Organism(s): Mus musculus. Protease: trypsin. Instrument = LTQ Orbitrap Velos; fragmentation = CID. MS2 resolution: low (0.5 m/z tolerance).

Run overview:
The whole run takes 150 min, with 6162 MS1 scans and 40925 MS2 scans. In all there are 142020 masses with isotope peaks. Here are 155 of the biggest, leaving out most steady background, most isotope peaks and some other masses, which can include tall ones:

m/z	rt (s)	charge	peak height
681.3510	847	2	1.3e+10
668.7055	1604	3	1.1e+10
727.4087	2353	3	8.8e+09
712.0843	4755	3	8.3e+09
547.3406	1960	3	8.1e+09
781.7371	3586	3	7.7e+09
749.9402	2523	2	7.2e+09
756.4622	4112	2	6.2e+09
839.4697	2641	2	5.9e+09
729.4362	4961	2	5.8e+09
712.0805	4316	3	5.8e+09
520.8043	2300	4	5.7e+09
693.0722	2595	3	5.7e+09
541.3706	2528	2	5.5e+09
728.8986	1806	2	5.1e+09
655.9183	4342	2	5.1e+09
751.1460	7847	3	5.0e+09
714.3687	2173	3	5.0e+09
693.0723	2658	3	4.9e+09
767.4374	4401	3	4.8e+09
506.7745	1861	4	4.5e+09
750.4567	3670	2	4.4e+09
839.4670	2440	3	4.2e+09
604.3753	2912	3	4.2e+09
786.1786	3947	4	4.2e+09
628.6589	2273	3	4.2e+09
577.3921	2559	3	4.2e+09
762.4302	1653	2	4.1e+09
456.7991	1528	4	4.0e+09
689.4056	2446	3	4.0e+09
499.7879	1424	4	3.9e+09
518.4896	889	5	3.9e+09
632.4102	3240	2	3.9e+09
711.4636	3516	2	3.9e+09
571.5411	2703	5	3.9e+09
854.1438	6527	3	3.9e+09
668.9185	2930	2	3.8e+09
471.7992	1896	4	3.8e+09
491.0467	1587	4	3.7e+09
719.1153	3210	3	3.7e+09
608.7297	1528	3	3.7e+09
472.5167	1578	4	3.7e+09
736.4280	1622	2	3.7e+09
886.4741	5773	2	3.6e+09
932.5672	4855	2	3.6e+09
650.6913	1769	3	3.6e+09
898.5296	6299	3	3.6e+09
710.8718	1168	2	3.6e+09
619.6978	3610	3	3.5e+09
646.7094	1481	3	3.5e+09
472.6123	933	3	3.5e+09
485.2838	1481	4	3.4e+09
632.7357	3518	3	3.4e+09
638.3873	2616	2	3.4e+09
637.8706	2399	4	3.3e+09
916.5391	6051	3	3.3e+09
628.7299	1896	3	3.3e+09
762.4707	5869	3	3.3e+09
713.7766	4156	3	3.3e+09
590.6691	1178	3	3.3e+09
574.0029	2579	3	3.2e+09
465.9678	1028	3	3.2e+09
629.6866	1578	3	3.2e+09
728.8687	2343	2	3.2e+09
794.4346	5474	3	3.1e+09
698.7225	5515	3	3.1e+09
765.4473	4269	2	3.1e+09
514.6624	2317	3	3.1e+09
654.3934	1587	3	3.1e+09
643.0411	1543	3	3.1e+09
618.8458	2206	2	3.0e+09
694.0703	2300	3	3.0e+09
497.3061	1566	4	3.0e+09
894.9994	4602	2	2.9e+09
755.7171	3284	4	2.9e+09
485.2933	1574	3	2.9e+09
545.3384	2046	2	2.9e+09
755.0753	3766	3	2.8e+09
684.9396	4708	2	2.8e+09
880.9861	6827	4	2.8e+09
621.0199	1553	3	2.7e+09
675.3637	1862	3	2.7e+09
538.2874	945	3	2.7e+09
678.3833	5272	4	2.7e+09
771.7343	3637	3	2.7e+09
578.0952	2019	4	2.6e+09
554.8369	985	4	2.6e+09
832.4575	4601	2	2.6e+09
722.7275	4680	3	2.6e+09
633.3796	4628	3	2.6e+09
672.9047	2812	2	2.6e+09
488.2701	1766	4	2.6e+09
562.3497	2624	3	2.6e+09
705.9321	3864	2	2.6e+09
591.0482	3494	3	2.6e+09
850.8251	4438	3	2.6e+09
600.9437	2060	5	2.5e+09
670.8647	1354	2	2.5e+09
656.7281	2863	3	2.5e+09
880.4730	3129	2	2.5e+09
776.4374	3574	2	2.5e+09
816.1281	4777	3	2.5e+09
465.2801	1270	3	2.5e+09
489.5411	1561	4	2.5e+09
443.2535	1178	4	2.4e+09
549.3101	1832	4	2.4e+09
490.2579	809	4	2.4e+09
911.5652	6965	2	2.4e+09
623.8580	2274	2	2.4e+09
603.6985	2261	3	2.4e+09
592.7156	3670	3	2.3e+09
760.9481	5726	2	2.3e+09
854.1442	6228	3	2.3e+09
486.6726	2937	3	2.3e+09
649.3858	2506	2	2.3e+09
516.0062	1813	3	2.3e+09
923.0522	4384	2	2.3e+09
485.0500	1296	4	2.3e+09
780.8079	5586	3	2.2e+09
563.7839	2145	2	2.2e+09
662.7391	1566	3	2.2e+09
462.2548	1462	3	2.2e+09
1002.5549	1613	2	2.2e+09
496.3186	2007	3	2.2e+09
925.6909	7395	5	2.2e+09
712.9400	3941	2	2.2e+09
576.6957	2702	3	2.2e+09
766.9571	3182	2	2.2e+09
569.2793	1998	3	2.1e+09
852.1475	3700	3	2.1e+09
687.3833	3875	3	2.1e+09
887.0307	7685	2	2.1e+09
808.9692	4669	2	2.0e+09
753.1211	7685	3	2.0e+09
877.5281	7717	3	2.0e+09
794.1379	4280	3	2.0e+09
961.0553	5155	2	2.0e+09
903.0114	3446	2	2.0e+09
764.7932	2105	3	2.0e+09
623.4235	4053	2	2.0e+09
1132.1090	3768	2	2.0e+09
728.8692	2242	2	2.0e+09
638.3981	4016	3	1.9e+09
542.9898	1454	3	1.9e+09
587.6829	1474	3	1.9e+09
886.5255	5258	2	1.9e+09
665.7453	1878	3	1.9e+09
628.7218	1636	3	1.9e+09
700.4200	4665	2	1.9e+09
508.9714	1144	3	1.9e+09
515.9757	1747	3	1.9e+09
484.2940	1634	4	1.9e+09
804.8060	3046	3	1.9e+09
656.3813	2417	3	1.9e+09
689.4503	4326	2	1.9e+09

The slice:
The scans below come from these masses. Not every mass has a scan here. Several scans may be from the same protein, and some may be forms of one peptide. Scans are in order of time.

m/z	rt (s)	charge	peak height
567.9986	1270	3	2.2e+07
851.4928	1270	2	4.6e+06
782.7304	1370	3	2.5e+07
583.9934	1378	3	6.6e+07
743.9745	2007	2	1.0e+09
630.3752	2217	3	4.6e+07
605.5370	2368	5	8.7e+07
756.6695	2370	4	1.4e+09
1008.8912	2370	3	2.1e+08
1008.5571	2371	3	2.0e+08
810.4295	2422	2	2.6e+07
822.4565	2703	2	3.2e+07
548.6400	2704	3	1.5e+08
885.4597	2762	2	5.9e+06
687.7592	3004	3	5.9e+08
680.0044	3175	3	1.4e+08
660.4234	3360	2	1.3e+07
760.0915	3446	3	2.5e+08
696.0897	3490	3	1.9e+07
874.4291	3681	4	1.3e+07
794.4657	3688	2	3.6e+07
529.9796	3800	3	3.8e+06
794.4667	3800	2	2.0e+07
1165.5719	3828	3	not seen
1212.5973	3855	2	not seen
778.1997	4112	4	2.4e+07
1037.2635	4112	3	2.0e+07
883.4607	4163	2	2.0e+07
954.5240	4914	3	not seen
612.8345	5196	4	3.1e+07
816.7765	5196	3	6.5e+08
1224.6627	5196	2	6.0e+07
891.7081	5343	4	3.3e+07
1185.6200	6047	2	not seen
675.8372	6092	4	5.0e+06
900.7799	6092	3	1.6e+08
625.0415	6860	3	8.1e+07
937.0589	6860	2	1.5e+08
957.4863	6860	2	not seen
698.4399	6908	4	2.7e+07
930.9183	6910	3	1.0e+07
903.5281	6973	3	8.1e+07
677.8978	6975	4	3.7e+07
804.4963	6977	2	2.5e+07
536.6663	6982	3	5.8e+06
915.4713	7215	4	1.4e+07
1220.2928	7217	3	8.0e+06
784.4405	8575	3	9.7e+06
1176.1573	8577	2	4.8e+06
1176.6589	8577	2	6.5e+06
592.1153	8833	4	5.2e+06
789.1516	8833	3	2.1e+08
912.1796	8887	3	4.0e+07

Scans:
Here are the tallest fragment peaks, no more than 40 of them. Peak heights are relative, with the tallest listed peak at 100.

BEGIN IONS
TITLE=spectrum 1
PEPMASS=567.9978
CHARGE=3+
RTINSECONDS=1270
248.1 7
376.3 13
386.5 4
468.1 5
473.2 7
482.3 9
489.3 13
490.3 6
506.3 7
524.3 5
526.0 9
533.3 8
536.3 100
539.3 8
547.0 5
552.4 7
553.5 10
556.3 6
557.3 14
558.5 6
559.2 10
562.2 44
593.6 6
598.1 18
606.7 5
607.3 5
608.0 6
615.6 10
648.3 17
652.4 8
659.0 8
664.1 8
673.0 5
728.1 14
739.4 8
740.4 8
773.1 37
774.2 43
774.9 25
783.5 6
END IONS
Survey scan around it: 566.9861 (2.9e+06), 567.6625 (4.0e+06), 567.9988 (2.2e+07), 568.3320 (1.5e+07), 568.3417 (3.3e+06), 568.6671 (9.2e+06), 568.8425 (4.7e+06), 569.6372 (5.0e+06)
Peptide: [TMT6plex]-RPPGYYSYLK[TMT6plex]
Confidence: 0.99
From: Ubiquitin carboxyl-terminal hydrolase 10 (Usp10, P52479)
Peaks accounted for: 376.3 is y_1, 386.5 is b_1, 482.3 is b_6^2, 489.3 is y_2, 526.0 is b_7^2, 533.3 is y_6^2, 552.4 is a_3, 607.3 is b_8^2, 652.4 is y_3, 659.0 is y_9^2, 664.1 is b_9^2, 739.4 is y_4, 783.5 is b_5-17

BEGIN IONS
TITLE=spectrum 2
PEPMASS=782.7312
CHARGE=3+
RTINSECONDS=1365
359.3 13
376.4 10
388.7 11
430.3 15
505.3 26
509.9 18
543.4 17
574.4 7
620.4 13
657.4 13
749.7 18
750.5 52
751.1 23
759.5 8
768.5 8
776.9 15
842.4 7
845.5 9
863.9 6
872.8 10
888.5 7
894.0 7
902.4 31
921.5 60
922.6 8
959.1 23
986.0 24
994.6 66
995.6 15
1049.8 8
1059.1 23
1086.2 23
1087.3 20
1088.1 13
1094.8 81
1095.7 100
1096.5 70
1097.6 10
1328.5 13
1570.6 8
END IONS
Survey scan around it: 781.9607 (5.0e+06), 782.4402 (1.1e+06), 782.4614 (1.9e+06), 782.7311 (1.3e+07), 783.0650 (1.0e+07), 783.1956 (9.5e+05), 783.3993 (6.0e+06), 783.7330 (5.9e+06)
Peptide: [TMT6plex]-EAINQGMDE[Dehydrated]ELERDEK[TMT6plex]
Confidence: 0.40
Runners-up: [TMT6plex]-EAINQGMD[Dehydrated]EELERDEK[TMT6plex] (confidence 0.40); [TMT6plex]-EAINQGMDEE[Dehydrated]LERDEK[TMT6plex] (confidence 0.10)
Localization is not certain.
From: Pyruvate dehydrogenase E1 component subunit beta, mitochondrial (Pdhb, Q9D051)
Peaks accounted for, assuming the first: 359.3 is b_1 or y_1-17, 376.4 is y_1, 388.7 is y_4^2, 430.3 is b_2, 505.3 is y_2, 509.9 is y_6^2, 543.4 is b_3, 574.4 is y_7^2, 620.4 is y_3, 657.4 is b_4, 759.5 is y_4-17, 842.4 is b_6, 845.5 is y_12^2, 863.9 is b_13^2, 888.5 is y_5-17, 902.4 is y_13^2, 921.5 is b_14^2, 959.1 is y_14^2, 994.6 is y_15^2, 1328.5 is b_10, 1570.6 is b_12

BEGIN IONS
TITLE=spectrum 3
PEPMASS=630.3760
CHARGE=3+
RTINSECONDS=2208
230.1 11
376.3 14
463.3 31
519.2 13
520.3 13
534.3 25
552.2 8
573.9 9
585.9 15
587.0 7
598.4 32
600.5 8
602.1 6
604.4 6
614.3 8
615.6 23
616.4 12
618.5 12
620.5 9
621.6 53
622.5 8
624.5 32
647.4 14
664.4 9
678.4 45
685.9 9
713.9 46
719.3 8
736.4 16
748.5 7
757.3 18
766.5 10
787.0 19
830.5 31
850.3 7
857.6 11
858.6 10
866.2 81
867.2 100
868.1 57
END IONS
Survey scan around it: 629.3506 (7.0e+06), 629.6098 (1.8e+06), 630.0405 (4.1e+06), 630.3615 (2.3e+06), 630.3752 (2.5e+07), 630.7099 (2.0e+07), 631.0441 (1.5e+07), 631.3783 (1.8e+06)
Peptide: no peptide assigned

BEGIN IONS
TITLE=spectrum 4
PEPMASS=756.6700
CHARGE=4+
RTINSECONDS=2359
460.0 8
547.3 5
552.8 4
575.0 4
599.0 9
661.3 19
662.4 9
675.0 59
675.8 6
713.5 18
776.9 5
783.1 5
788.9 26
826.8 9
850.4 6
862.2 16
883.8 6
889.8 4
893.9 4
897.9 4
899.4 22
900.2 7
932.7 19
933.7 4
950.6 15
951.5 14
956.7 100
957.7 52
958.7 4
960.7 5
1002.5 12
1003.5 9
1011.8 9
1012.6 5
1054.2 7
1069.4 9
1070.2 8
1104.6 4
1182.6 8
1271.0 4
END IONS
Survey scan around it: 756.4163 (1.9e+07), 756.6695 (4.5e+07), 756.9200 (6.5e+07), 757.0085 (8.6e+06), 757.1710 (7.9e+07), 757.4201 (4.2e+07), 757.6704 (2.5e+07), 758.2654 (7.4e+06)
Peptide: [TMT6plex]-VFANPEDC[Nethylmaleimide]AGFGK[TMT6plex]GENAK[TMT6plex]K[TMT6plex]
Confidence: 0.99
From: Microsomal glutathione S-transferase 1 (Mgst1, Q91VS7)
Peaks accounted for: 460.0 is y_4^2, 547.3 is b_3, 552.8 is y_6^2, 599.0 is y_11^3, 661.3 is b_4, 662.4 is b_4 M+1, 675.0 is y_12^3, 713.5 is y_13^3, 788.9 is y_15^3, 826.8 is y_16^3, 850.4 is y_17^3, 862.2 is y_10^2, 897.9 is y_11^2, 899.4 is y_18^3, 960.7 is b_13^2, 1002.5 is b_7, 1003.5 is b_7 M+1, 1011.8 is y_12^2, 1069.4 is y_13^2, 1104.6 is y_6, 1182.6 is y_15^2

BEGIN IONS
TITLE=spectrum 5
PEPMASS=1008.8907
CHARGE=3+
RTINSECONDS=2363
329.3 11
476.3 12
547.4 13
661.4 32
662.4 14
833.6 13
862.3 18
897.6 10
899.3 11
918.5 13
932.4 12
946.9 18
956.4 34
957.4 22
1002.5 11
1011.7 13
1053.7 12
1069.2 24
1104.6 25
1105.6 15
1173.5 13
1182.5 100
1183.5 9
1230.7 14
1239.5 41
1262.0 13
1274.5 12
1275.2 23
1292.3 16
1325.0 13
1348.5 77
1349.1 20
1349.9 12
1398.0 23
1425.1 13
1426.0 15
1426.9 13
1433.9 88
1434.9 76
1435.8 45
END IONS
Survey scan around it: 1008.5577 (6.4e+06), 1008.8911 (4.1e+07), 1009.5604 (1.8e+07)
Peptide: [TMT6plex]-VFANPEDC[Nethylmaleimide]AGFGK[TMT6plex]GENAK[TMT6plex]K[TMT6plex] isolated at M+1
Confidence: 0.99
From: Microsomal glutathione S-transferase 1 (Mgst1, Q91VS7)
Peaks accounted for: 329.3 is b_1, 476.3 is b_2, 547.4 is b_3, 661.4 is b_4, 662.4 is b_4 M+1, 833.6 is y_9^2, 862.3 is y_10^2, 897.6 is y_11^2, 899.3 is y_18^3, 918.5 is y_4, 1002.5 is b_7, 1011.7 is y_12^2, 1053.7 is b_15^2, 1069.2 is y_13^2, 1104.6 is y_6, 1105.6 is y_6 M+1, 1182.5 is y_15^2, 1239.5 is y_16^2, 1275.2 is y_17^2, 1325.0 is b_18^2, 1348.5 is y_18^2

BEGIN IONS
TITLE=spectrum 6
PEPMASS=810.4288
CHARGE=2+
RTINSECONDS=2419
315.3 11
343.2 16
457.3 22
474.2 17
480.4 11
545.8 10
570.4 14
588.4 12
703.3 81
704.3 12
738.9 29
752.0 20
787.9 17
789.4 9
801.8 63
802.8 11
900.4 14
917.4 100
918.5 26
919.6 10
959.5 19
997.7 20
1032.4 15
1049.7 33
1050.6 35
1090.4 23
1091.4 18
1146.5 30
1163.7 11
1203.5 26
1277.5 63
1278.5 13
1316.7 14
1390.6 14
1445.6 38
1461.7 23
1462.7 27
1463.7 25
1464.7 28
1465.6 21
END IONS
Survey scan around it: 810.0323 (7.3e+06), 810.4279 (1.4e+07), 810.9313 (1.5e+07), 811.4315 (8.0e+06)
Peptide: [TMT6plex]-IMNDQQMLLER
Confidence: 0.99
From: N-acetylated-alpha-linked acidic dipeptidase 2 (Naalad2, Q9CZR2)
Peaks accounted for: 315.3 is a_1, 343.2 is b_1, 474.2 is b_2, 570.4 is b_3-18, 588.4 is b_3, 703.3 is b_4, 704.3 is b_4 M+1, 789.4 is y_6, 801.8 is p-18^2, 900.4 is y_7-17, 917.4 is y_7, 918.5 is y_7 M+1, 959.5 is b_6, 1032.4 is y_8, 1090.4 is b_7, 1091.4 is b_7 M+1, 1146.5 is y_9, 1203.5 is b_8, 1277.5 is y_10, 1278.5 is y_10 M+1, 1316.7 is b_9, 1445.6 is b_10

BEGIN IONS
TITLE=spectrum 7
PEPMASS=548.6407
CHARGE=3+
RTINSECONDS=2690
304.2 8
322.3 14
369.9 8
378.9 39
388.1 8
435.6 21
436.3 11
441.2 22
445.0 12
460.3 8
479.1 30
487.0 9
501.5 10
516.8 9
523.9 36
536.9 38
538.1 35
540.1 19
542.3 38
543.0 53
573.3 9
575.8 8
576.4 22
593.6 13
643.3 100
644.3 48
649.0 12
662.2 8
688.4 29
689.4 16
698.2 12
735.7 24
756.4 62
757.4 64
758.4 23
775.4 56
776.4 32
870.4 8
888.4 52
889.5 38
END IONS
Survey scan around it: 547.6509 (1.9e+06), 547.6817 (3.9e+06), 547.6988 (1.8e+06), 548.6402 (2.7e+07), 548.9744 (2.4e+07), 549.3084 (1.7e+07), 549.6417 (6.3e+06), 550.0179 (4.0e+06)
Peptide: [TMT6plex]-MVLDSILTTHER
Confidence: 0.99
From: Large ribosomal subunit protein mL48 (Mrpl48, E9QPQ8)
Peaks accounted for: 304.2 is y_2, 322.3 is y_5^2, 369.9 is y_6-18^2, 378.9 is y_6^2, 388.1 is b_5^2, 435.6 is y_7^2 or b_6-18^2, 441.2 is y_3, 445.0 is b_6^2, 460.3 is b_2, 479.1 is y_8^2, 501.5 is b_7^2, 542.3 is y_4, 573.3 is b_3, 643.3 is y_5, 644.3 is y_5 M+1, 688.4 is b_4, 689.4 is b_4 M+1, 735.7 is b_11^2, 756.4 is y_6, 757.4 is b_5-18, 758.4 is b_5-18 M+1, 775.4 is b_5, 776.4 is b_5 M+1, 870.4 is b_6-18, 888.4 is b_6, 889.5 is b_6 M+1

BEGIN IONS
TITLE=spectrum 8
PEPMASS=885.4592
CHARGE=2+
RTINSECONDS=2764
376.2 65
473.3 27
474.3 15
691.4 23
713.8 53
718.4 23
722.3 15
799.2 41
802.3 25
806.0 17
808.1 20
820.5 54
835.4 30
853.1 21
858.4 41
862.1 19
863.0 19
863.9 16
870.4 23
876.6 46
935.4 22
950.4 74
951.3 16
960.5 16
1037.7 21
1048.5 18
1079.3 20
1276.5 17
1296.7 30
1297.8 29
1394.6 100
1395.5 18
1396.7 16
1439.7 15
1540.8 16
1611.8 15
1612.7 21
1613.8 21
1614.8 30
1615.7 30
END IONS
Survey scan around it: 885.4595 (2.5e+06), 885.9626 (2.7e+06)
Peptide: [TMT6plex]-TYC[Nethylmaleimide]LDESIDK[TMT6plex]
Confidence: 0.99
From: Sorting nexin-14 (Snx14, Q8BHY8)
Peaks accounted for: 376.2 is y_1, 473.3 is y_2-18, 691.4 is y_4, 722.3 is b_3, 802.3 is y_5-18, 820.5 is y_5, 835.4 is b_4, 876.6 is p-18^2, 935.4 is y_6, 950.4 is b_5, 951.3 is b_5 M+1, 1048.5 is y_7, 1276.5 is y_8, 1394.6 is b_9, 1395.5 is b_9 M+1, 1439.7 is y_9

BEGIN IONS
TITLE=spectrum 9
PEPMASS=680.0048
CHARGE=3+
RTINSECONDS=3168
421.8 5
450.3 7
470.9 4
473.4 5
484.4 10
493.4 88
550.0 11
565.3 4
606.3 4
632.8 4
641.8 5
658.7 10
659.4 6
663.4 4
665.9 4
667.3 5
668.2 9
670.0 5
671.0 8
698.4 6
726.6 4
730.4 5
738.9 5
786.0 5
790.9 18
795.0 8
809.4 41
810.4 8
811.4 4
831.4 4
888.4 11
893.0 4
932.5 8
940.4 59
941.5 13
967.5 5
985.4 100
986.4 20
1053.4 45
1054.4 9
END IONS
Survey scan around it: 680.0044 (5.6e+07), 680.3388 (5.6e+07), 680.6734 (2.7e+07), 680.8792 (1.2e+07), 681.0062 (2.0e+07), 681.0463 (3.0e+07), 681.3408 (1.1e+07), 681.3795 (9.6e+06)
Peptide: not identified

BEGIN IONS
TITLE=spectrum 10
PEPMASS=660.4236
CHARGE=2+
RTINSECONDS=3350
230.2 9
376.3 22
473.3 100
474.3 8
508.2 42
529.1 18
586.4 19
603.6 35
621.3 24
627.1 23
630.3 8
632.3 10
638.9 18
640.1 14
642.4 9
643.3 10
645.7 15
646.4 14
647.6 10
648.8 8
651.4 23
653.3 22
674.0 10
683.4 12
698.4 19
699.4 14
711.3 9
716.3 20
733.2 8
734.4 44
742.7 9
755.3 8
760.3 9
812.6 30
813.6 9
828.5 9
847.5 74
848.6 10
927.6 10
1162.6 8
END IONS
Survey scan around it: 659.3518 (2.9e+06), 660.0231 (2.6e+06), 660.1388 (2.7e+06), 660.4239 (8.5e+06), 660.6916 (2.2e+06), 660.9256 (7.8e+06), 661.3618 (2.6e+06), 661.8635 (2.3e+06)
Peptide: [TMT6plex]-YDLLIPK[TMT6plex]
Confidence: 0.99
From: eIF-2-alpha kinase GCN2 (Eif2ak4, Q9QZ05)
Peaks accounted for: 376.3 is y_1, 473.3 is y_2, 474.3 is y_2 M+1, 508.2 is b_2, 586.4 is y_3, 621.3 is b_3, 651.4 is p-18^2, 734.4 is b_4, 812.6 is y_5, 813.6 is y_5 M+1, 847.5 is b_5, 848.6 is b_5 M+1, 927.6 is y_6

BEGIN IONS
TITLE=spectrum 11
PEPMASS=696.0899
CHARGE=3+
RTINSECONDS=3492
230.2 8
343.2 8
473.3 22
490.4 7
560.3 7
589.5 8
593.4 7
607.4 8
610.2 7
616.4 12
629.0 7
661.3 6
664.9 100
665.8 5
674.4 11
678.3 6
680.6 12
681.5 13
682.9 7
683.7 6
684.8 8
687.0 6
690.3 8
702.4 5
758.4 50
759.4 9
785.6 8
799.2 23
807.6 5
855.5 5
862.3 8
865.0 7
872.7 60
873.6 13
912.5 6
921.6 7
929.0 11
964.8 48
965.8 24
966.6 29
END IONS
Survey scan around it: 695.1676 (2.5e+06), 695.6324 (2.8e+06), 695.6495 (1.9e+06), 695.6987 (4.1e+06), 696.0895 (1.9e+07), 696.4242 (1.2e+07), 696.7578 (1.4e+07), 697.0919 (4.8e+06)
Peptide: [TMT6plex]-IFVLNQLRDPTSPK[TMT6plex]
Confidence: 0.99
From: eIF-2-alpha kinase GCN2 (Eif2ak4, Q9QZ05)
Peaks accounted for: 343.2 is b_1, 473.3 is y_2, 490.4 is b_2, 560.3 is y_3, 589.5 is b_3, 607.4 is b_8^2, 661.3 is y_4, 664.9 is b_9^2, 674.4 is a_4, 690.3 is p-18^3, 702.4 is b_4, 758.4 is y_5, 759.4 is y_5 M+1, 799.2 is y_12^2, 807.6 is b_12^2, 855.5 is y_6-18, 872.7 is y_13^2

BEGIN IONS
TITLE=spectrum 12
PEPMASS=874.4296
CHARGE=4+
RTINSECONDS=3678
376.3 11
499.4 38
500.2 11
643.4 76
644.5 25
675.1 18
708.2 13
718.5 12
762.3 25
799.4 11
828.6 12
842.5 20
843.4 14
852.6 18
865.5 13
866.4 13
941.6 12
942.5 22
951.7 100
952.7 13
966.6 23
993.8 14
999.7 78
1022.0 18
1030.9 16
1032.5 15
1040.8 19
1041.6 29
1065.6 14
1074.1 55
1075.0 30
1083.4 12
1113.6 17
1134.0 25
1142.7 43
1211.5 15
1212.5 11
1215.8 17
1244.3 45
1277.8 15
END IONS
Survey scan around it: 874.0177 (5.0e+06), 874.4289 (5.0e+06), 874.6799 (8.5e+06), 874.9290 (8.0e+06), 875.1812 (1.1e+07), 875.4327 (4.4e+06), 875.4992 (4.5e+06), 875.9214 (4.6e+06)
Peptide: [TMT6plex]-GPN[Deamidated]GASAGVAAQHSQC[Nethylmaleimide]FAAWYGHC[Nethylmaleimide]PGLK[TMT6plex]
Confidence: 0.90
From: Pyruvate dehydrogenase E1 component subunit beta, mitochondrial (Pdhb, Q9D051)
Peaks accounted for: 376.3 is y_1, 499.4 is b_3, 500.2 is b_3 M+1, 643.4 is y_4, 644.5 is y_4 M+1, 675.1 is b_13^2, 708.2 is y_9^2, 718.5 is b_14^2, 762.3 is y_16^3, 828.6 is y_18^3, 842.5 is b_8, 843.4 is b_8 M+1, 941.6 is b_9, 951.7 is b_24^3, 966.6 is y_13^2, 999.7 is y_25^3, 1030.9 is y_14^2, 1040.8 is b_27^3 or b_19^2, 1065.6 is y_7, 1074.1 is y_15^2, 1142.7 is y_16^2, 1211.5 is b_12 or y_8-17, 1215.8 is b_21^2, 1244.3 is b_22^2, 1277.8 is y_19^2

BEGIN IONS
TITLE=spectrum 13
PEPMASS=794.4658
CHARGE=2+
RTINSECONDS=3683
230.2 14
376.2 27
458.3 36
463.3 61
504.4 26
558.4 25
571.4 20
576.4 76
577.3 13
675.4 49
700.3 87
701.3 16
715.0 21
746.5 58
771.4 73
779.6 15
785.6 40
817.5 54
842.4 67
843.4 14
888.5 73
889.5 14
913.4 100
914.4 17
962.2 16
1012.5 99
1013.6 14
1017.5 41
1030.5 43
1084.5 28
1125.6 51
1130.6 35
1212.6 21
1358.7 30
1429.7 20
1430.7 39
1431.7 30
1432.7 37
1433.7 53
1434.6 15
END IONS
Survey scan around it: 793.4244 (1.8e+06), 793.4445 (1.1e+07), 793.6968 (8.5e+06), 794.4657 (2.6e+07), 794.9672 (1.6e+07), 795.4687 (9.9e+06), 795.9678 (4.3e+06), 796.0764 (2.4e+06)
Peptide: [TMT6plex]-C[Nethylmaleimide]LEAAAVLSK[TMT6plex]
Confidence: 0.99
From: Pyruvate dehydrogenase E1 component subunit beta, mitochondrial (Pdhb, Q9D051)
Peaks accounted for: 376.2 is y_1, 458.3 is b_1, 463.3 is y_2, 558.4 is y_3-18, 571.4 is b_2, 576.4 is y_3, 577.3 is y_3 M+1, 675.4 is y_4, 700.3 is b_3, 701.3 is b_3 M+1, 746.5 is y_5, 771.4 is b_4, 785.6 is p-18^2, 817.5 is y_6, 842.4 is b_5, 843.4 is b_5 M+1, 888.5 is y_7, 889.5 is y_7 M+1, 913.4 is b_6, 914.4 is b_6 M+1, 1012.5 is b_7, 1013.6 is b_7 M+1, 1017.5 is y_8, 1125.6 is b_8, 1130.6 is y_9, 1212.6 is b_9

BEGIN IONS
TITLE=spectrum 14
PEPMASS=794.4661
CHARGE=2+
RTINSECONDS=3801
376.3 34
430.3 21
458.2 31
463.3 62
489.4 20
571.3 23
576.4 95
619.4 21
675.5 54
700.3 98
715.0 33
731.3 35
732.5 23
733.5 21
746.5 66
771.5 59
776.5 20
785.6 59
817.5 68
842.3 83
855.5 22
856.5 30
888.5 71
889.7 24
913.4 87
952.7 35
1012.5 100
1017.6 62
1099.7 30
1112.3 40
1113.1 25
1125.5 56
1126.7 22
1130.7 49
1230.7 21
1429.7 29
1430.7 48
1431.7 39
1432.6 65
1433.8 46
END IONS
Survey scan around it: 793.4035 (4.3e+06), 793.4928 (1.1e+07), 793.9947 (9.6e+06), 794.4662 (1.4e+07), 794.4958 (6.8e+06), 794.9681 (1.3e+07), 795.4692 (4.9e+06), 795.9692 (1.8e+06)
Same precursor as scan 13, but 2 min later. The peaks in common include scan 13's y_2, y_3, y_4, y_5, y_6, y_7, y_8 and y_9.
Peptide: [TMT6plex]-C[Nethylmaleimide]LEAAAVLSK[TMT6plex]
Confidence: 0.99
From: Pyruvate dehydrogenase E1 component subunit beta, mitochondrial (Pdhb, Q9D051)
Peaks accounted for: 376.3 is y_1, 430.3 is a_1, 458.2 is b_1, 463.3 is y_2, 571.3 is b_2, 576.4 is y_3, 675.5 is y_4, 700.3 is b_3, 746.5 is y_5, 771.5 is b_4, 785.6 is p-18^2, 817.5 is y_6, 842.3 is b_5, 888.5 is y_7, 889.7 is y_7 M+1, 913.4 is b_6, 1012.5 is b_7, 1017.6 is y_8, 1125.5 is b_8, 1130.7 is y_9

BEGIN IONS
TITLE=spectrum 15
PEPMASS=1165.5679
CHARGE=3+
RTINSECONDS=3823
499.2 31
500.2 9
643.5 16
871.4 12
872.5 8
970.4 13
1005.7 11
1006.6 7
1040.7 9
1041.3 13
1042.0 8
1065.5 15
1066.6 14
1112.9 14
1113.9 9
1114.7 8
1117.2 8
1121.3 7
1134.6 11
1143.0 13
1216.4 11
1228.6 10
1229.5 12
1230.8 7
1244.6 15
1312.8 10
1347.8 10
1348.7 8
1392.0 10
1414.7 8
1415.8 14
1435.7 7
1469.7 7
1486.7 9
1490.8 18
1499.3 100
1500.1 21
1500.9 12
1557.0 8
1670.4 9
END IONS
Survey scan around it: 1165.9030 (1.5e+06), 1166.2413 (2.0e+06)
The same neutral mass as scan 12, at another charge, but 2 min later. The peaks in common include scan 12's b_3, y_4, y_7 and y_16^2.
Peptide: [TMT6plex]-GPN[Deamidated]GASAGVAAQHSQC[Nethylmaleimide]FAAWYGHC[Nethylmaleimide]PGLK[TMT6plex]
Confidence: 0.65
From: Pyruvate dehydrogenase E1 component subunit beta, mitochondrial (Pdhb, Q9D051), if the peptide is right
Peaks accounted for: 499.2 is b_3, 500.2 is b_3 M+1, 643.5 is y_4, 871.4 is y_5, 872.5 is y_5 M+1, 970.4 is b_17^2, 1005.7 is b_18^2, 1041.3 is b_19^2, 1065.5 is y_7, 1143.0 is y_16^2, 1228.6 is y_8, 1312.8 is b_23^2, 1348.7 is b_13, 1414.7 is y_9, 1435.7 is b_14

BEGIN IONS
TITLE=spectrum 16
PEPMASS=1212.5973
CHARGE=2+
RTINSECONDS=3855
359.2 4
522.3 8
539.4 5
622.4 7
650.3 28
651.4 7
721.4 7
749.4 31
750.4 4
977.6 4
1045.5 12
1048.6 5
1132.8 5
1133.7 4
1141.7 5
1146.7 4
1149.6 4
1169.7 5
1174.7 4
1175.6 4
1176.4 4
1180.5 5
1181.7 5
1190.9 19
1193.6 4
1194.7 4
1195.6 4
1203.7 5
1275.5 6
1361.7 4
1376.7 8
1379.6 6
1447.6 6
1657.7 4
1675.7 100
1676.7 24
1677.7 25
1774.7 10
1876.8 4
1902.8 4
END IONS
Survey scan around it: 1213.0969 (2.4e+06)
Peptide: [TMT6plex]-EYQVPMATTEGC[Nethylmaleimide]LVASTNR
Confidence: 0.99
From: 3-hydroxy-3-methylglutaryl-coenzyme A reductase (Hmgcr, Q01237)
Peaks accounted for: 359.2 is b_1, 522.3 is b_2, 622.4 is a_3, 650.3 is b_3, 651.4 is b_3 M+1, 721.4 is a_4, 749.4 is b_4, 750.4 is b_4 M+1, 977.6 is b_6, 1045.5 is y_9, 1048.6 is b_7, 1149.6 is b_8, 1203.7 is p-18^2, 1275.5 is y_11, 1361.7 is b_10-18, 1376.7 is y_12, 1379.6 is b_10, 1447.6 is y_13, 1657.7 is y_15-18, 1675.7 is y_15, 1676.7 is y_15 M+1, 1774.7 is y_16, 1876.8 is b_14, 1902.8 is y_17

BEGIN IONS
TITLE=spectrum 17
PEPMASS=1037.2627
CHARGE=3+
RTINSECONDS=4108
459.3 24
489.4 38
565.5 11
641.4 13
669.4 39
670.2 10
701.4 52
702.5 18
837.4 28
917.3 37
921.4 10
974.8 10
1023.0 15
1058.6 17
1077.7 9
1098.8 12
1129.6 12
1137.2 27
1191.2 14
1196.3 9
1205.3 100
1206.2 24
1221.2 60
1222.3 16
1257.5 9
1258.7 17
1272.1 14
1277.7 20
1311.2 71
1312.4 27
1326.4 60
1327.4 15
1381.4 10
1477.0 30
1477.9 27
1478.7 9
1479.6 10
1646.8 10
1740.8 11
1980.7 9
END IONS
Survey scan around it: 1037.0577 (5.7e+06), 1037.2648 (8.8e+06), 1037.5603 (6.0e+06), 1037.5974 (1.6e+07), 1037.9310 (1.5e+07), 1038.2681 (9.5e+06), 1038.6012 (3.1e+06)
Peptide: [TMT6plex]-TQPIPAPVEDSVSSTIEAK[TMT6plex]PDLK[TMT6plex]
Confidence: 0.99
From: Cytoskeleton-associated protein 5 (Ckap5, A2AGT5)
Peaks accounted for: 459.3 is b_2, 489.4 is y_2, 565.5 is y_6^2, 641.4 is a_4, 669.4 is b_4, 670.2 is b_4 M+1, 701.4 is y_4, 702.5 is y_4 M+1, 837.4 is b_6, 917.3 is y_13^2, 974.8 is y_14^2, 1058.6 is y_5, 1129.6 is y_6, 1137.2 is y_17^2, 1196.3 is b_19-18^2, 1205.3 is b_19^2, 1221.2 is y_19^2, 1258.7 is y_7, 1277.7 is b_10 or y_20^2, 1311.2 is b_21^2, 1326.4 is y_21^2, 1381.4 is y_22-18^2, 1646.8 is y_11

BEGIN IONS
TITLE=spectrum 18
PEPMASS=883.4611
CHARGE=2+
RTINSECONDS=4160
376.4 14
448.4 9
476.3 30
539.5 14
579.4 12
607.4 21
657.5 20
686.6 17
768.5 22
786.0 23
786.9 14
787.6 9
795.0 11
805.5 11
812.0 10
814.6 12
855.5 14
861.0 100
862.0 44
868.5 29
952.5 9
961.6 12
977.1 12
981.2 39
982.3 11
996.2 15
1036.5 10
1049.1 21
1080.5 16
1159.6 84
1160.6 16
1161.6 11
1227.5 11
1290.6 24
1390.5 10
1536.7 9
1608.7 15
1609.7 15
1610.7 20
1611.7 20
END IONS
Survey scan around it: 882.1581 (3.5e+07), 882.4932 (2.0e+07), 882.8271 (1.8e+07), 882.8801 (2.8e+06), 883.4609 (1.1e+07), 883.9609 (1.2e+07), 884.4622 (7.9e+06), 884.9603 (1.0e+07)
Peptide: not identified

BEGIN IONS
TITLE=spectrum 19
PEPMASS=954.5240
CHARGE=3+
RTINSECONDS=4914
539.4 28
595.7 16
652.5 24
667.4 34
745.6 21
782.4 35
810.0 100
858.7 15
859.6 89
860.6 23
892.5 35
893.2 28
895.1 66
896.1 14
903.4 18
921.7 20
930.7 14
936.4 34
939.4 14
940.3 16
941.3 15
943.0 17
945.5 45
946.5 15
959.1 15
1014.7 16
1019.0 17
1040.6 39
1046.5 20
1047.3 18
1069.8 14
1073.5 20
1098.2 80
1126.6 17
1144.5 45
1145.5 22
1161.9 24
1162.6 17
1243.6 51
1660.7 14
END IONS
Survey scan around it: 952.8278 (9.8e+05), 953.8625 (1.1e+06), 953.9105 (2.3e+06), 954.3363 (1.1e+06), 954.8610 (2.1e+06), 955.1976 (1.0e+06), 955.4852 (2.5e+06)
Peptide: [TMT6plex]-DEK[TMT6plex]VFLLGEEVAQYDGAYK[TMT6plex]
Confidence: 0.99
From: Pyruvate dehydrogenase E1 component subunit beta, mitochondrial (Pdhb, Q9D051)
Peaks accounted for: 539.4 is y_2 or b_5^2, 595.7 is b_6^2, 652.5 is b_7^2, 667.4 is y_4, 745.6 is b_9^2, 782.4 is y_5, 810.0 is b_10^2, 859.6 is b_11^2, 895.1 is b_12^2, 930.7 is b_4, 945.5 is y_6, 946.5 is y_6 M+1, 959.1 is b_13^2, 1040.6 is b_14^2, 1073.5 is y_7, 1098.2 is b_15^2, 1126.6 is b_16^2 or y_8-18, 1144.5 is y_8, 1145.5 is y_8 M+1, 1162.6 is b_17^2, 1243.6 is y_9 or b_18^2

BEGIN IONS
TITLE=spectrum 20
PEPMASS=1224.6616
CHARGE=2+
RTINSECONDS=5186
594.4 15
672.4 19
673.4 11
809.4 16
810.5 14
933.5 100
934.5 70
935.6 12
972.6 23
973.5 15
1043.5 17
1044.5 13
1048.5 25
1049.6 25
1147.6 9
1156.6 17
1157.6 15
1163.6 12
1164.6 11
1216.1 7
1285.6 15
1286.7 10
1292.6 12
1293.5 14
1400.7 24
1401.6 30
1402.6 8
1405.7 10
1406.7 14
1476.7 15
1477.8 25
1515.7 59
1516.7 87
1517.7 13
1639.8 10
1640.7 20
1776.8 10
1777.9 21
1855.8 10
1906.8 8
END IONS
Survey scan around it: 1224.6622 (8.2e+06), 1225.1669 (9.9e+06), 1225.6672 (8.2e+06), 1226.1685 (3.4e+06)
Peptide: [TMT6plex]-TVLEHYALEDDPLEAFK[TMT6plex]
Confidence: 0.99
From: Mitochondrial import inner membrane translocase subunit TIM50 (Timm50, Q9D880)
Peaks accounted for: 594.4 is y_3, 672.4 is b_4, 809.4 is b_5, 933.5 is y_6, 934.5 is y_6 M+1, 972.6 is b_6, 973.5 is b_6 M+1, 1043.5 is b_7, 1044.5 is b_7 M+1, 1048.5 is y_7, 1156.6 is b_8, 1157.6 is b_8 M+1, 1163.6 is y_8, 1164.6 is y_8 M+1, 1285.6 is b_9, 1286.7 is b_9 M+1, 1292.6 is y_9, 1400.7 is b_10, 1405.7 is y_10, 1476.7 is y_11, 1515.7 is b_11, 1639.8 is y_12, 1776.8 is y_13

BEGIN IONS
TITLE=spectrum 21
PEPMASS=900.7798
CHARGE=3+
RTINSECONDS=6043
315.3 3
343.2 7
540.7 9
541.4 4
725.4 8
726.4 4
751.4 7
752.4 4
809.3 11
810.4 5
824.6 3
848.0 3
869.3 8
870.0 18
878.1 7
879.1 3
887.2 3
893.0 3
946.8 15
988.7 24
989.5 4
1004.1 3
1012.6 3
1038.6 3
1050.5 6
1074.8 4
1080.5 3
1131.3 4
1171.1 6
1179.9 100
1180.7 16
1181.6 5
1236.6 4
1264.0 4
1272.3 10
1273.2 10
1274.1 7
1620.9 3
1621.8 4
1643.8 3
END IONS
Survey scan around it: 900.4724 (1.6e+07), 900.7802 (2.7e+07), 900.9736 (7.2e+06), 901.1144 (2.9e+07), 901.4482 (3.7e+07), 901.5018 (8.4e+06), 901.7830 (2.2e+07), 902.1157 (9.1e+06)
Peptide: [TMT6plex]-LPIGDVATQYFADRDMFC[Nethylmaleimide]AGR
Confidence: 0.90
From: T-complex protein 1 subunit eta (Cct7, P80313)
Peaks accounted for: 315.3 is a_1, 343.2 is b_1, 540.7 is y_8^2, 725.4 is b_5, 726.4 is b_5 M+1, 809.3 is y_6, 810.4 is y_6 M+1, 824.6 is b_6, 946.8 is b_15^2, 988.7 is y_16^2, 1080.5 is y_8, 1131.3 is y_19^2, 1179.9 is y_20^2, 1620.9 is b_13

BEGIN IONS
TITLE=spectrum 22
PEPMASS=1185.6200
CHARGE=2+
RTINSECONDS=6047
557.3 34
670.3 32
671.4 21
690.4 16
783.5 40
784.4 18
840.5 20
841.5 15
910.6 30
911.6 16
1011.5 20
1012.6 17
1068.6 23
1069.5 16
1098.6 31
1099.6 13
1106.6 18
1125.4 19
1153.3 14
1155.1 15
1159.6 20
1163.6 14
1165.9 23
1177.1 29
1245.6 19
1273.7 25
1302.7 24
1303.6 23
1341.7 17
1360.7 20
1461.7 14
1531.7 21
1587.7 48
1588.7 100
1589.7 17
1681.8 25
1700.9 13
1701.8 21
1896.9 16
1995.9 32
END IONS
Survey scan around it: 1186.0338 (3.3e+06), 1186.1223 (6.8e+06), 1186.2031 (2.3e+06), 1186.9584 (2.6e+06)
Peptide: [TMT6plex]-VC[Nethylmaleimide]LIGC[Nethylmaleimide]GFSTGYGSAVK[TMT6plex]
Confidence: 0.99
From: Alcohol dehydrogenase 1 (Adh1, P00329)
Peaks accounted for: 557.3 is b_2, 670.3 is b_3, 690.4 is y_5, 783.5 is b_4, 784.4 is b_4 M+1, 840.5 is b_5, 910.6 is y_7, 911.6 is y_7 M+1, 1011.5 is y_8, 1012.6 is y_8 M+1, 1068.6 is b_6, 1069.5 is b_6 M+1, 1098.6 is y_9, 1099.6 is y_9 M+1, 1125.4 is b_7, 1245.6 is y_10, 1302.7 is y_11, 1303.6 is y_11 M+1, 1341.7 is b_9-18, 1587.7 is y_13, 1700.9 is y_14

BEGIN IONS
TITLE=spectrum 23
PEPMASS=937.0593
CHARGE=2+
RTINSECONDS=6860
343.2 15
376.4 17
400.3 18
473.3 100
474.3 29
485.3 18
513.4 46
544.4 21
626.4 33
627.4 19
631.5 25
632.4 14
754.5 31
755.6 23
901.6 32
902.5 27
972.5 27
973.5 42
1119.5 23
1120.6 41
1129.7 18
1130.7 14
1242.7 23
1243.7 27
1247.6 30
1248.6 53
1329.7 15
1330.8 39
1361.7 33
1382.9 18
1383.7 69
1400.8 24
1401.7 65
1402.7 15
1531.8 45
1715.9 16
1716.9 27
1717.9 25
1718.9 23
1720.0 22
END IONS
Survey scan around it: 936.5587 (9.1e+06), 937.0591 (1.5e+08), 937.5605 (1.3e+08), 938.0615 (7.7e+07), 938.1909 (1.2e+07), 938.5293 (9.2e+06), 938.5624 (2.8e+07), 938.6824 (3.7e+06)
Peptide: [TMT6plex]-IGLIQFC[Nethylmaleimide]LSAPK[TMT6plex]
Confidence: 0.99
From: T-complex protein 1 subunit delta (Cct4, P80315)
Peaks accounted for: 343.2 is b_1, 376.4 is y_1, 400.3 is b_2, 473.3 is y_2, 474.3 is y_2 M+1, 485.3 is a_3, 513.4 is b_3, 544.4 is y_3, 626.4 is b_4, 631.5 is y_4, 754.5 is b_5, 901.6 is b_6, 972.5 is y_6, 1119.5 is y_7, 1129.7 is b_7, 1130.7 is b_7 M+1, 1242.7 is b_8, 1247.6 is y_8, 1329.7 is b_9, 1383.7 is b_10-17, 1400.8 is b_10

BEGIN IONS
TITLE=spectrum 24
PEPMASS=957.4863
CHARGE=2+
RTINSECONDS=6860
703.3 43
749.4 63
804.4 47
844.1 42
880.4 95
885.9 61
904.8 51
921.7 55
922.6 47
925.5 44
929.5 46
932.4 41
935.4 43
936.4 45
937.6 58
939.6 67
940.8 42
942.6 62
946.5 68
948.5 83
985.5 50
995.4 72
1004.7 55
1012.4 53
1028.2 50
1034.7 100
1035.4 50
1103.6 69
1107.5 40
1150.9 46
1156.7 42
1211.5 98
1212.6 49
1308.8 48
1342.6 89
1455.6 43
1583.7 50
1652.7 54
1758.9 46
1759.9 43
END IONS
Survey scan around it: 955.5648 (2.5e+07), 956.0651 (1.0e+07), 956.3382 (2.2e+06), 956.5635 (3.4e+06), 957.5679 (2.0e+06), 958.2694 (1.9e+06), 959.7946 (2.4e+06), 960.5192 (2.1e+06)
Peptide: [TMT6plex]-TQLMSMLMMNLESR
Confidence: 0.99
From: Mitochondrial-processing peptidase subunit alpha (Pmpca, Q9DC61)
Peaks accounted for: 703.3 is b_4, 749.4 is y_6, 880.4 is y_7, 948.5 is p-18^2, 1211.5 is y_10, 1212.6 is y_10 M+1, 1342.6 is y_11, 1455.6 is y_12, 1583.7 is y_13, 1652.7 is b_12

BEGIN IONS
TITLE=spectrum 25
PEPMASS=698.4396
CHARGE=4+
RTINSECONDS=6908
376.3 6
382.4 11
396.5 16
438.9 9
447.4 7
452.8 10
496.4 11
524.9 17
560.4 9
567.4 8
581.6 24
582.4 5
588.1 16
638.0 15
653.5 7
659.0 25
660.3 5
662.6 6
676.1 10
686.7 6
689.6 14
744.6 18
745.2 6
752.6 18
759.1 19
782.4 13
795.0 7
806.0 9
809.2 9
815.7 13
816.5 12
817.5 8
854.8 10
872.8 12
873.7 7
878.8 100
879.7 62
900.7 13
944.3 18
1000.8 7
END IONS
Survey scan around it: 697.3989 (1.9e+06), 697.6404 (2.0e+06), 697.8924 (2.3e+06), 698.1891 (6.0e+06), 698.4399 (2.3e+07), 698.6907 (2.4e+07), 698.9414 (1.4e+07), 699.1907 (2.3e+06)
Peptide: [TMT6plex]-K[TMT6plex]GFLSGLLDNIK[TMT6plex]QELAK[TMT6plex]
Confidence: 0.99
From: Mitochondrial import inner membrane translocase subunit TIM44 (Timm44, O35857)
Peaks accounted for: 376.3 is y_1, 396.5 is b_3^2, 447.4 is y_2, 452.8 is b_4^2, 496.4 is b_5^2, 524.9 is b_6^2, 560.4 is y_3, 581.6 is b_7^2, 588.1 is y_6^2, 638.0 is b_8^2, 659.0 is b_12^3, 689.6 is y_4, 752.6 is b_10^2, 759.1 is y_9^2, 782.4 is b_15^3, 809.2 is b_11^2, 815.7 is y_10^2, 900.7 is y_12^2, 944.3 is y_13^2, 1000.8 is y_14^2

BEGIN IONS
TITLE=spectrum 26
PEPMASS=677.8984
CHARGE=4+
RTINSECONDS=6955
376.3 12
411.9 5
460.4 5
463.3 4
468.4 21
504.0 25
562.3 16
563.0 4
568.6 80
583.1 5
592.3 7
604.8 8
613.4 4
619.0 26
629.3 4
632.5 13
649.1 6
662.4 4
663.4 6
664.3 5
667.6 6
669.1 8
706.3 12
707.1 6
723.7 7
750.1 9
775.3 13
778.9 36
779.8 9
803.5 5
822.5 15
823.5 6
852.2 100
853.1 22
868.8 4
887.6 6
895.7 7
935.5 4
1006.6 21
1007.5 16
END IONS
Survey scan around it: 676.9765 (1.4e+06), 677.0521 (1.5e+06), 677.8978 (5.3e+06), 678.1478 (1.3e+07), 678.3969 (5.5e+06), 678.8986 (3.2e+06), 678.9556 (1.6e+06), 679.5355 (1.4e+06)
Peptide: [TMT6plex]-QIFFGLAPGWVVNMADK[TMT6plex]K[TMT6plex]
Confidence: 0.99
From: Large ribosomal subunit protein uL15m (Mrpl15, Q9CPR5)
Peaks accounted for: 376.3 is y_1, 460.4 is y_4^2, 468.4 is b_6^2, 504.0 is b_7^2, 568.6 is y_11^3, 583.1 is y_6^2, 632.5 is y_7^2, 723.7 is b_11^2, 775.3 is y_9^2, 803.5 is y_10^2, 822.5 is b_5, 823.5 is b_5 M+1, 852.2 is y_11^2, 887.6 is y_12^2, 895.7 is b_14^2, 935.5 is b_6, 1006.6 is b_7, 1007.5 is b_7 M+1

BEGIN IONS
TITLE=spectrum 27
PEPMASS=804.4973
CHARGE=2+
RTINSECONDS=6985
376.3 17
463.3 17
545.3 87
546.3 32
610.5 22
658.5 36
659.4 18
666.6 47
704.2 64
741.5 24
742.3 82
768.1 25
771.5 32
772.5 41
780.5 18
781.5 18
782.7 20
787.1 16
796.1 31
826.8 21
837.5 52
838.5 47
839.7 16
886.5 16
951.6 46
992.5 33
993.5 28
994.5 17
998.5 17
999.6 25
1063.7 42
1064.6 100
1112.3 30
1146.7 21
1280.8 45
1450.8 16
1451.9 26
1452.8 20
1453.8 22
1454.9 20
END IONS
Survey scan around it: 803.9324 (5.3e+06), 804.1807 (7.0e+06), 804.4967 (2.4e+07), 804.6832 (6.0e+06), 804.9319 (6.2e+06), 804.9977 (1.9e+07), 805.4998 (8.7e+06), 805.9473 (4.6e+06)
Peptide: [TMT6plex]-VTDLLGGLFSK[TMT6plex]
Confidence: 0.99
From: Mitochondrial import inner membrane translocase subunit TIM44 (Timm44, O35857)
Peaks accounted for: 376.3 is y_1, 463.3 is y_2, 545.3 is b_3, 546.3 is b_3 M+1, 610.5 is y_3, 658.5 is b_4, 659.4 is b_4 M+1, 771.5 is b_5, 780.5 is y_5, 837.5 is y_6, 998.5 is b_8, 1063.7 is y_8

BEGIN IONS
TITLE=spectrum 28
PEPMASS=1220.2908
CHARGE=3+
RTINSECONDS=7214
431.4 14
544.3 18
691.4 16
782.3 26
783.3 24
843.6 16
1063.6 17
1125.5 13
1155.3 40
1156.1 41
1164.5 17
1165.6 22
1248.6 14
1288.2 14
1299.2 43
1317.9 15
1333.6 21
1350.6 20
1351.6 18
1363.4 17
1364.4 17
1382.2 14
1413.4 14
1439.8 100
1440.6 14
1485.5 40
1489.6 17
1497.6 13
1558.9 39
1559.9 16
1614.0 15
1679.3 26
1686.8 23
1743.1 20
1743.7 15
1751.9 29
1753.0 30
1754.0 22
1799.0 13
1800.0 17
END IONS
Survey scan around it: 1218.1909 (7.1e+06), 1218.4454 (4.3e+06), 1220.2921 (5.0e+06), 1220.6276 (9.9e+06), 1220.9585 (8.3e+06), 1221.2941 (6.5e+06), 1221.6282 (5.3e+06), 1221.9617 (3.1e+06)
Peptide: [TMT6plex]-NSLFGSVETWPWQVLSTGGK[TMT6plex]EDVSYEER
Confidence: 0.99
From: Heme-binding protein 1 (Hebp1, Q9R257)
Peaks accounted for: 431.4 is b_2, 544.3 is b_3, 691.4 is b_4, 782.3 is y_6, 843.6 is y_13^2, 1063.6 is b_8, 1155.3 is y_18^2, 1164.5 is b_9, 1248.6 is y_19^2, 1333.6 is b_10-17, 1350.6 is b_10, 1351.6 is b_10 M+1, 1363.4 is y_21^2, 1497.6 is y_11, 1614.0 is b_25^2, 1743.1 is b_27^2, 1799.0 is y_14, 1800.0 is y_14 M+1

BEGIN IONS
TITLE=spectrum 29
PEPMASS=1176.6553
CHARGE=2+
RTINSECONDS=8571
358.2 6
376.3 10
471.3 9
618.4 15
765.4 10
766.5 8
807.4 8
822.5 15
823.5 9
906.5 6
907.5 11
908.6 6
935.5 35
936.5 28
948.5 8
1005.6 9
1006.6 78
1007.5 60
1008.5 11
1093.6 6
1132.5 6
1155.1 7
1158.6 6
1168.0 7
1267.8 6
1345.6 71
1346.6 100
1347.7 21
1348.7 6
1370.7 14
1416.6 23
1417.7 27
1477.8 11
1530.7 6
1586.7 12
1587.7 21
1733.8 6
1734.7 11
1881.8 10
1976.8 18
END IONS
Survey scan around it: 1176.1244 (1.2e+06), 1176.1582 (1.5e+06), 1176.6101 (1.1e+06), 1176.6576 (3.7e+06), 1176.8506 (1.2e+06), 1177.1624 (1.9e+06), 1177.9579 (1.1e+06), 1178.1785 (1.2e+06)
Peptide: [TMT6plex]-QIFFGLAPGWVVNMADK[TMT6plex] isolated at M+1
Confidence: 0.45
From: Large ribosomal subunit protein uL15m (Mrpl15, Q9CPR5), if the peptide is right
Peaks accounted for: 376.3 is y_1, 471.3 is b_2, 618.4 is b_3, 765.4 is b_4, 807.4 is y_5, 822.5 is b_5, 823.5 is b_5 M+1, 906.5 is y_6, 907.5 is a_6, 935.5 is b_6, 1005.6 is y_7, 1006.6 is b_7, 1007.5 is b_7 M+1, 1132.5 is a_9, 1345.6 is y_10, 1346.6 is b_10, 1347.7 is b_10 M+1, 1416.6 is y_11, 1586.7 is y_13, 1733.8 is y_14

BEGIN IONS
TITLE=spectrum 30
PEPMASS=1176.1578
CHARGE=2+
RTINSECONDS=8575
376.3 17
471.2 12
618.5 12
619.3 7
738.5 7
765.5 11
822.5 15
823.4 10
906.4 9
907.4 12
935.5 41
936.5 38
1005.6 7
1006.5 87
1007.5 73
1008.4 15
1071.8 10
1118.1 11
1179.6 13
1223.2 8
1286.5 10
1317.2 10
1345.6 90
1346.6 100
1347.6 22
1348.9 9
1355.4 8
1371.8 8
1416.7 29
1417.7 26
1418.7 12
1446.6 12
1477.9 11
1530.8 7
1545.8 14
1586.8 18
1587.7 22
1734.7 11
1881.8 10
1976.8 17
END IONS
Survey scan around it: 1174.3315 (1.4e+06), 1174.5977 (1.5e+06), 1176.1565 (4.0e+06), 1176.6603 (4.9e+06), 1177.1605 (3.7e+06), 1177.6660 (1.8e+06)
Relative to scan 26, this peptide measures about 357.26 Da lighter. The peaks in common include that scan's b_5, b_6, b_7 and y_1.
Peptide: [TMT6plex]-QIFFGLAPGWVVNMADK[TMT6plex]
Confidence: 0.99
From: Large ribosomal subunit protein uL15m (Mrpl15, Q9CPR5)
Peaks accounted for: 376.3 is y_1, 471.2 is b_2, 618.5 is b_3, 765.5 is b_4 or y_12^2, 822.5 is b_5, 823.4 is b_5 M+1, 906.4 is y_6, 907.4 is a_6, 935.5 is b_6, 1005.6 is y_7, 1006.5 is b_7, 1345.6 is y_10, 1346.6 is b_10, 1347.6 is b_10 M+1, 1416.7 is y_11, 1417.7 is y_11 M+1, 1586.8 is y_13

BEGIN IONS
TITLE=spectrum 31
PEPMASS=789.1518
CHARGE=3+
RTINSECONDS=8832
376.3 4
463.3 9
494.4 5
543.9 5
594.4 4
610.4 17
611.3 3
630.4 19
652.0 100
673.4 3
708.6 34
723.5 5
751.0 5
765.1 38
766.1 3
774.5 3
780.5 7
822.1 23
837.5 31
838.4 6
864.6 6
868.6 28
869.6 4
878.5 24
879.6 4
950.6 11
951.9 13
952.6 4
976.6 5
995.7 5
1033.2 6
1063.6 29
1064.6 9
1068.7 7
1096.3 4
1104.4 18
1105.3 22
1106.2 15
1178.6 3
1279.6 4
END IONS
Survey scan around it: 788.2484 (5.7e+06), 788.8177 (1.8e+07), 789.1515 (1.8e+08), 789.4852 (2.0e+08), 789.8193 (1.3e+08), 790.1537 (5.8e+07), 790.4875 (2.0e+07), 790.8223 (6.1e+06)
Compared with scan 27, this peptide measures about 757.45 Da heavier. Shared peaks include scan 27's y_1, y_2, y_3, y_5, y_6 and y_8.
Peptide: [TMT6plex]-ALTDK[TMT6plex]VTDLLGGLFSK[TMT6plex]
Confidence: 0.99
From: Mitochondrial import inner membrane translocase subunit TIM44 (Timm44, O35857)
Peaks accounted for: 376.3 is y_1, 463.3 is y_2, 494.4 is b_5^2, 543.9 is b_6^2, 594.4 is b_7^2, 610.4 is y_3, 611.3 is y_3 M+1, 630.4 is b_4, 652.0 is b_8^2, 708.6 is b_9^2, 723.5 is y_4, 765.1 is b_10^2, 780.5 is y_5, 822.1 is b_12^2, 837.5 is y_6, 838.4 is y_6 M+1, 868.6 is y_12^2, 878.5 is b_13^2, 950.6 is y_7, 951.9 is b_14^2, 976.6 is y_14^2, 995.7 is b_15^2, 1033.2 is y_15^2, 1063.6 is y_8, 1064.6 is y_8 M+1, 1068.7 is b_6-18, 1178.6 is y_9, 1279.6 is y_10

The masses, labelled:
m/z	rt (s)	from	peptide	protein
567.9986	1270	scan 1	[TMT6plex]-RPPGYYSYLK[TMT6plex]	Usp10
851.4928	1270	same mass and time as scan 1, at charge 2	[TMT6plex]-RPPGYYSYLK[TMT6plex]	Usp10
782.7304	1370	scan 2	[TMT6plex]-EAINQGMDE[Dehydrated]ELERDEK[TMT6plex] (site uncertain)	Pdhb
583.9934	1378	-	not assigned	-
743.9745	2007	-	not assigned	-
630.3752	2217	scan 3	not assigned	-
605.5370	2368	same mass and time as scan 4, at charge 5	[TMT6plex]-VFANPEDC[Nethylmaleimide]AGFGK[TMT6plex]GENAK[TMT6plex]K[TMT6plex]	Mgst1
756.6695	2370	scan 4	[TMT6plex]-VFANPEDC[Nethylmaleimide]AGFGK[TMT6plex]GENAK[TMT6plex]K[TMT6plex]	Mgst1
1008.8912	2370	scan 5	[TMT6plex]-VFANPEDC[Nethylmaleimide]AGFGK[TMT6plex]GENAK[TMT6plex]K[TMT6plex] isolated at M+1	Mgst1
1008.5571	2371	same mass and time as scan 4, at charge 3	[TMT6plex]-VFANPEDC[Nethylmaleimide]AGFGK[TMT6plex]GENAK[TMT6plex]K[TMT6plex]	Mgst1
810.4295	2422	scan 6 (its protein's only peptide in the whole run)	[TMT6plex]-IMNDQQMLLER	Naalad2 (rests on one peptide)
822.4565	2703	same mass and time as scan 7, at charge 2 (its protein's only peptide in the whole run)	[TMT6plex]-MVLDSILTTHER	Mrpl48 (rests on one peptide)
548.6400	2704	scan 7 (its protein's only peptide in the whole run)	[TMT6plex]-MVLDSILTTHER	Mrpl48 (rests on one peptide)
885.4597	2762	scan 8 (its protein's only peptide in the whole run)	[TMT6plex]-TYC[Nethylmaleimide]LDESIDK[TMT6plex]	Snx14 (rests on one peptide)
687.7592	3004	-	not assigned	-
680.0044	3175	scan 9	not assigned	-
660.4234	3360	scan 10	[TMT6plex]-YDLLIPK[TMT6plex]	Eif2ak4
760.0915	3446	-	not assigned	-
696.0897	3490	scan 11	[TMT6plex]-IFVLNQLRDPTSPK[TMT6plex]	Eif2ak4
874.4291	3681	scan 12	[TMT6plex]-GPN[Deamidated]GASAGVAAQHSQC[Nethylmaleimide]FAAWYGHC[Nethylmaleimide]PGLK[TMT6plex]	Pdhb
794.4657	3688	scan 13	[TMT6plex]-C[Nethylmaleimide]LEAAAVLSK[TMT6plex]	Pdhb
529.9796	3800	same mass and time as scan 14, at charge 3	[TMT6plex]-C[Nethylmaleimide]LEAAAVLSK[TMT6plex]	Pdhb
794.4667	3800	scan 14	[TMT6plex]-C[Nethylmaleimide]LEAAAVLSK[TMT6plex]	Pdhb
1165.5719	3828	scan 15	[TMT6plex]-GPN[Deamidated]GASAGVAAQHSQC[Nethylmaleimide]FAAWYGHC[Nethylmaleimide]PGLK[TMT6plex] (uncertain)	Pdhb, if the peptide is right
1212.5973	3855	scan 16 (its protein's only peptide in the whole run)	[TMT6plex]-EYQVPMATTEGC[Nethylmaleimide]LVASTNR	Hmgcr (rests on one peptide)
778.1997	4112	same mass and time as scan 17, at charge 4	[TMT6plex]-TQPIPAPVEDSVSSTIEAK[TMT6plex]PDLK[TMT6plex]	Ckap5
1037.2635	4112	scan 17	[TMT6plex]-TQPIPAPVEDSVSSTIEAK[TMT6plex]PDLK[TMT6plex]	Ckap5
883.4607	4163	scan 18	not assigned	-
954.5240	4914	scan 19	[TMT6plex]-DEK[TMT6plex]VFLLGEEVAQYDGAYK[TMT6plex]	Pdhb
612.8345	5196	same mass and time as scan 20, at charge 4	[TMT6plex]-TVLEHYALEDDPLEAFK[TMT6plex]	Timm50
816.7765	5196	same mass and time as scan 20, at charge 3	[TMT6plex]-TVLEHYALEDDPLEAFK[TMT6plex]	Timm50
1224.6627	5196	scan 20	[TMT6plex]-TVLEHYALEDDPLEAFK[TMT6plex]	Timm50
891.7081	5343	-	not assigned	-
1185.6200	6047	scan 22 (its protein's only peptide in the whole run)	[TMT6plex]-VC[Nethylmaleimide]LIGC[Nethylmaleimide]GFSTGYGSAVK[TMT6plex]	Adh1 (rests on one peptide)
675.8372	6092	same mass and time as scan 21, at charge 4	[TMT6plex]-LPIGDVATQYFADRDMFC[Nethylmaleimide]AGR	Cct7
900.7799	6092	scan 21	[TMT6plex]-LPIGDVATQYFADRDMFC[Nethylmaleimide]AGR	Cct7
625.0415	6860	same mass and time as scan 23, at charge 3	[TMT6plex]-IGLIQFC[Nethylmaleimide]LSAPK[TMT6plex]	Cct4
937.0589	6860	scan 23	[TMT6plex]-IGLIQFC[Nethylmaleimide]LSAPK[TMT6plex]	Cct4
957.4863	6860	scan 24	[TMT6plex]-TQLMSMLMMNLESR	Pmpca
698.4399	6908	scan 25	[TMT6plex]-K[TMT6plex]GFLSGLLDNIK[TMT6plex]QELAK[TMT6plex]	Timm44
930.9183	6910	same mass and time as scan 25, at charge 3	[TMT6plex]-K[TMT6plex]GFLSGLLDNIK[TMT6plex]QELAK[TMT6plex]	Timm44
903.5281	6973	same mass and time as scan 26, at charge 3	[TMT6plex]-QIFFGLAPGWVVNMADK[TMT6plex]K[TMT6plex]	Mrpl15
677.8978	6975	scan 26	[TMT6plex]-QIFFGLAPGWVVNMADK[TMT6plex]K[TMT6plex]	Mrpl15
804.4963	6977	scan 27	[TMT6plex]-VTDLLGGLFSK[TMT6plex]	Timm44
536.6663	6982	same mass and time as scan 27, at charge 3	[TMT6plex]-VTDLLGGLFSK[TMT6plex]	Timm44
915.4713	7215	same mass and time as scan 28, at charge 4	[TMT6plex]-NSLFGSVETWPWQVLSTGGK[TMT6plex]EDVSYEER	Hebp1
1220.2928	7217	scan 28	[TMT6plex]-NSLFGSVETWPWQVLSTGGK[TMT6plex]EDVSYEER	Hebp1
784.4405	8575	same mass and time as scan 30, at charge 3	[TMT6plex]-QIFFGLAPGWVVNMADK[TMT6plex]	Mrpl15
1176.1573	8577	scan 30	[TMT6plex]-QIFFGLAPGWVVNMADK[TMT6plex]	Mrpl15
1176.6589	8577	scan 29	[TMT6plex]-QIFFGLAPGWVVNMADK[TMT6plex] isolated at M+1 (only a guess)	Mrpl15, if the peptide is right
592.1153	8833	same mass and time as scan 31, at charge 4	[TMT6plex]-ALTDK[TMT6plex]VTDLLGGLFSK[TMT6plex]	Timm44
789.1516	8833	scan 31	[TMT6plex]-ALTDK[TMT6plex]VTDLLGGLFSK[TMT6plex]	Timm44
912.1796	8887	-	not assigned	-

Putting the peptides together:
- Scans 2, 12, 13, 14 and 19: 4 peptides of Pyruvate dehydrogenase E1 component subunit beta, mitochondrial (Pdhb, Q9D051). These scans cover residues 37-68, 146-173 and 249-258 of its 359 residues. Scan 15 may belong here too.
- Scans 10 and 11: 2 peptides of eIF-2-alpha kinase GCN2 (Eif2ak4, Q9QZ05). These scans cover residues 947-960 and 1351-1357 of its 1648 residues.
- Scans 25, 27 and 31: 3 peptides of Mitochondrial import inner membrane translocase subunit TIM44 (Timm44, O35857). These scans cover residues 57-73 and 278-293 of its 452 residues.
- Scans 26 and 30: 2 peptides of Large ribosomal subunit protein uL15m (Mrpl15, Q9CPR5). These scans cover residues 263-280 of its 295 residues. Scan 29 may belong here too.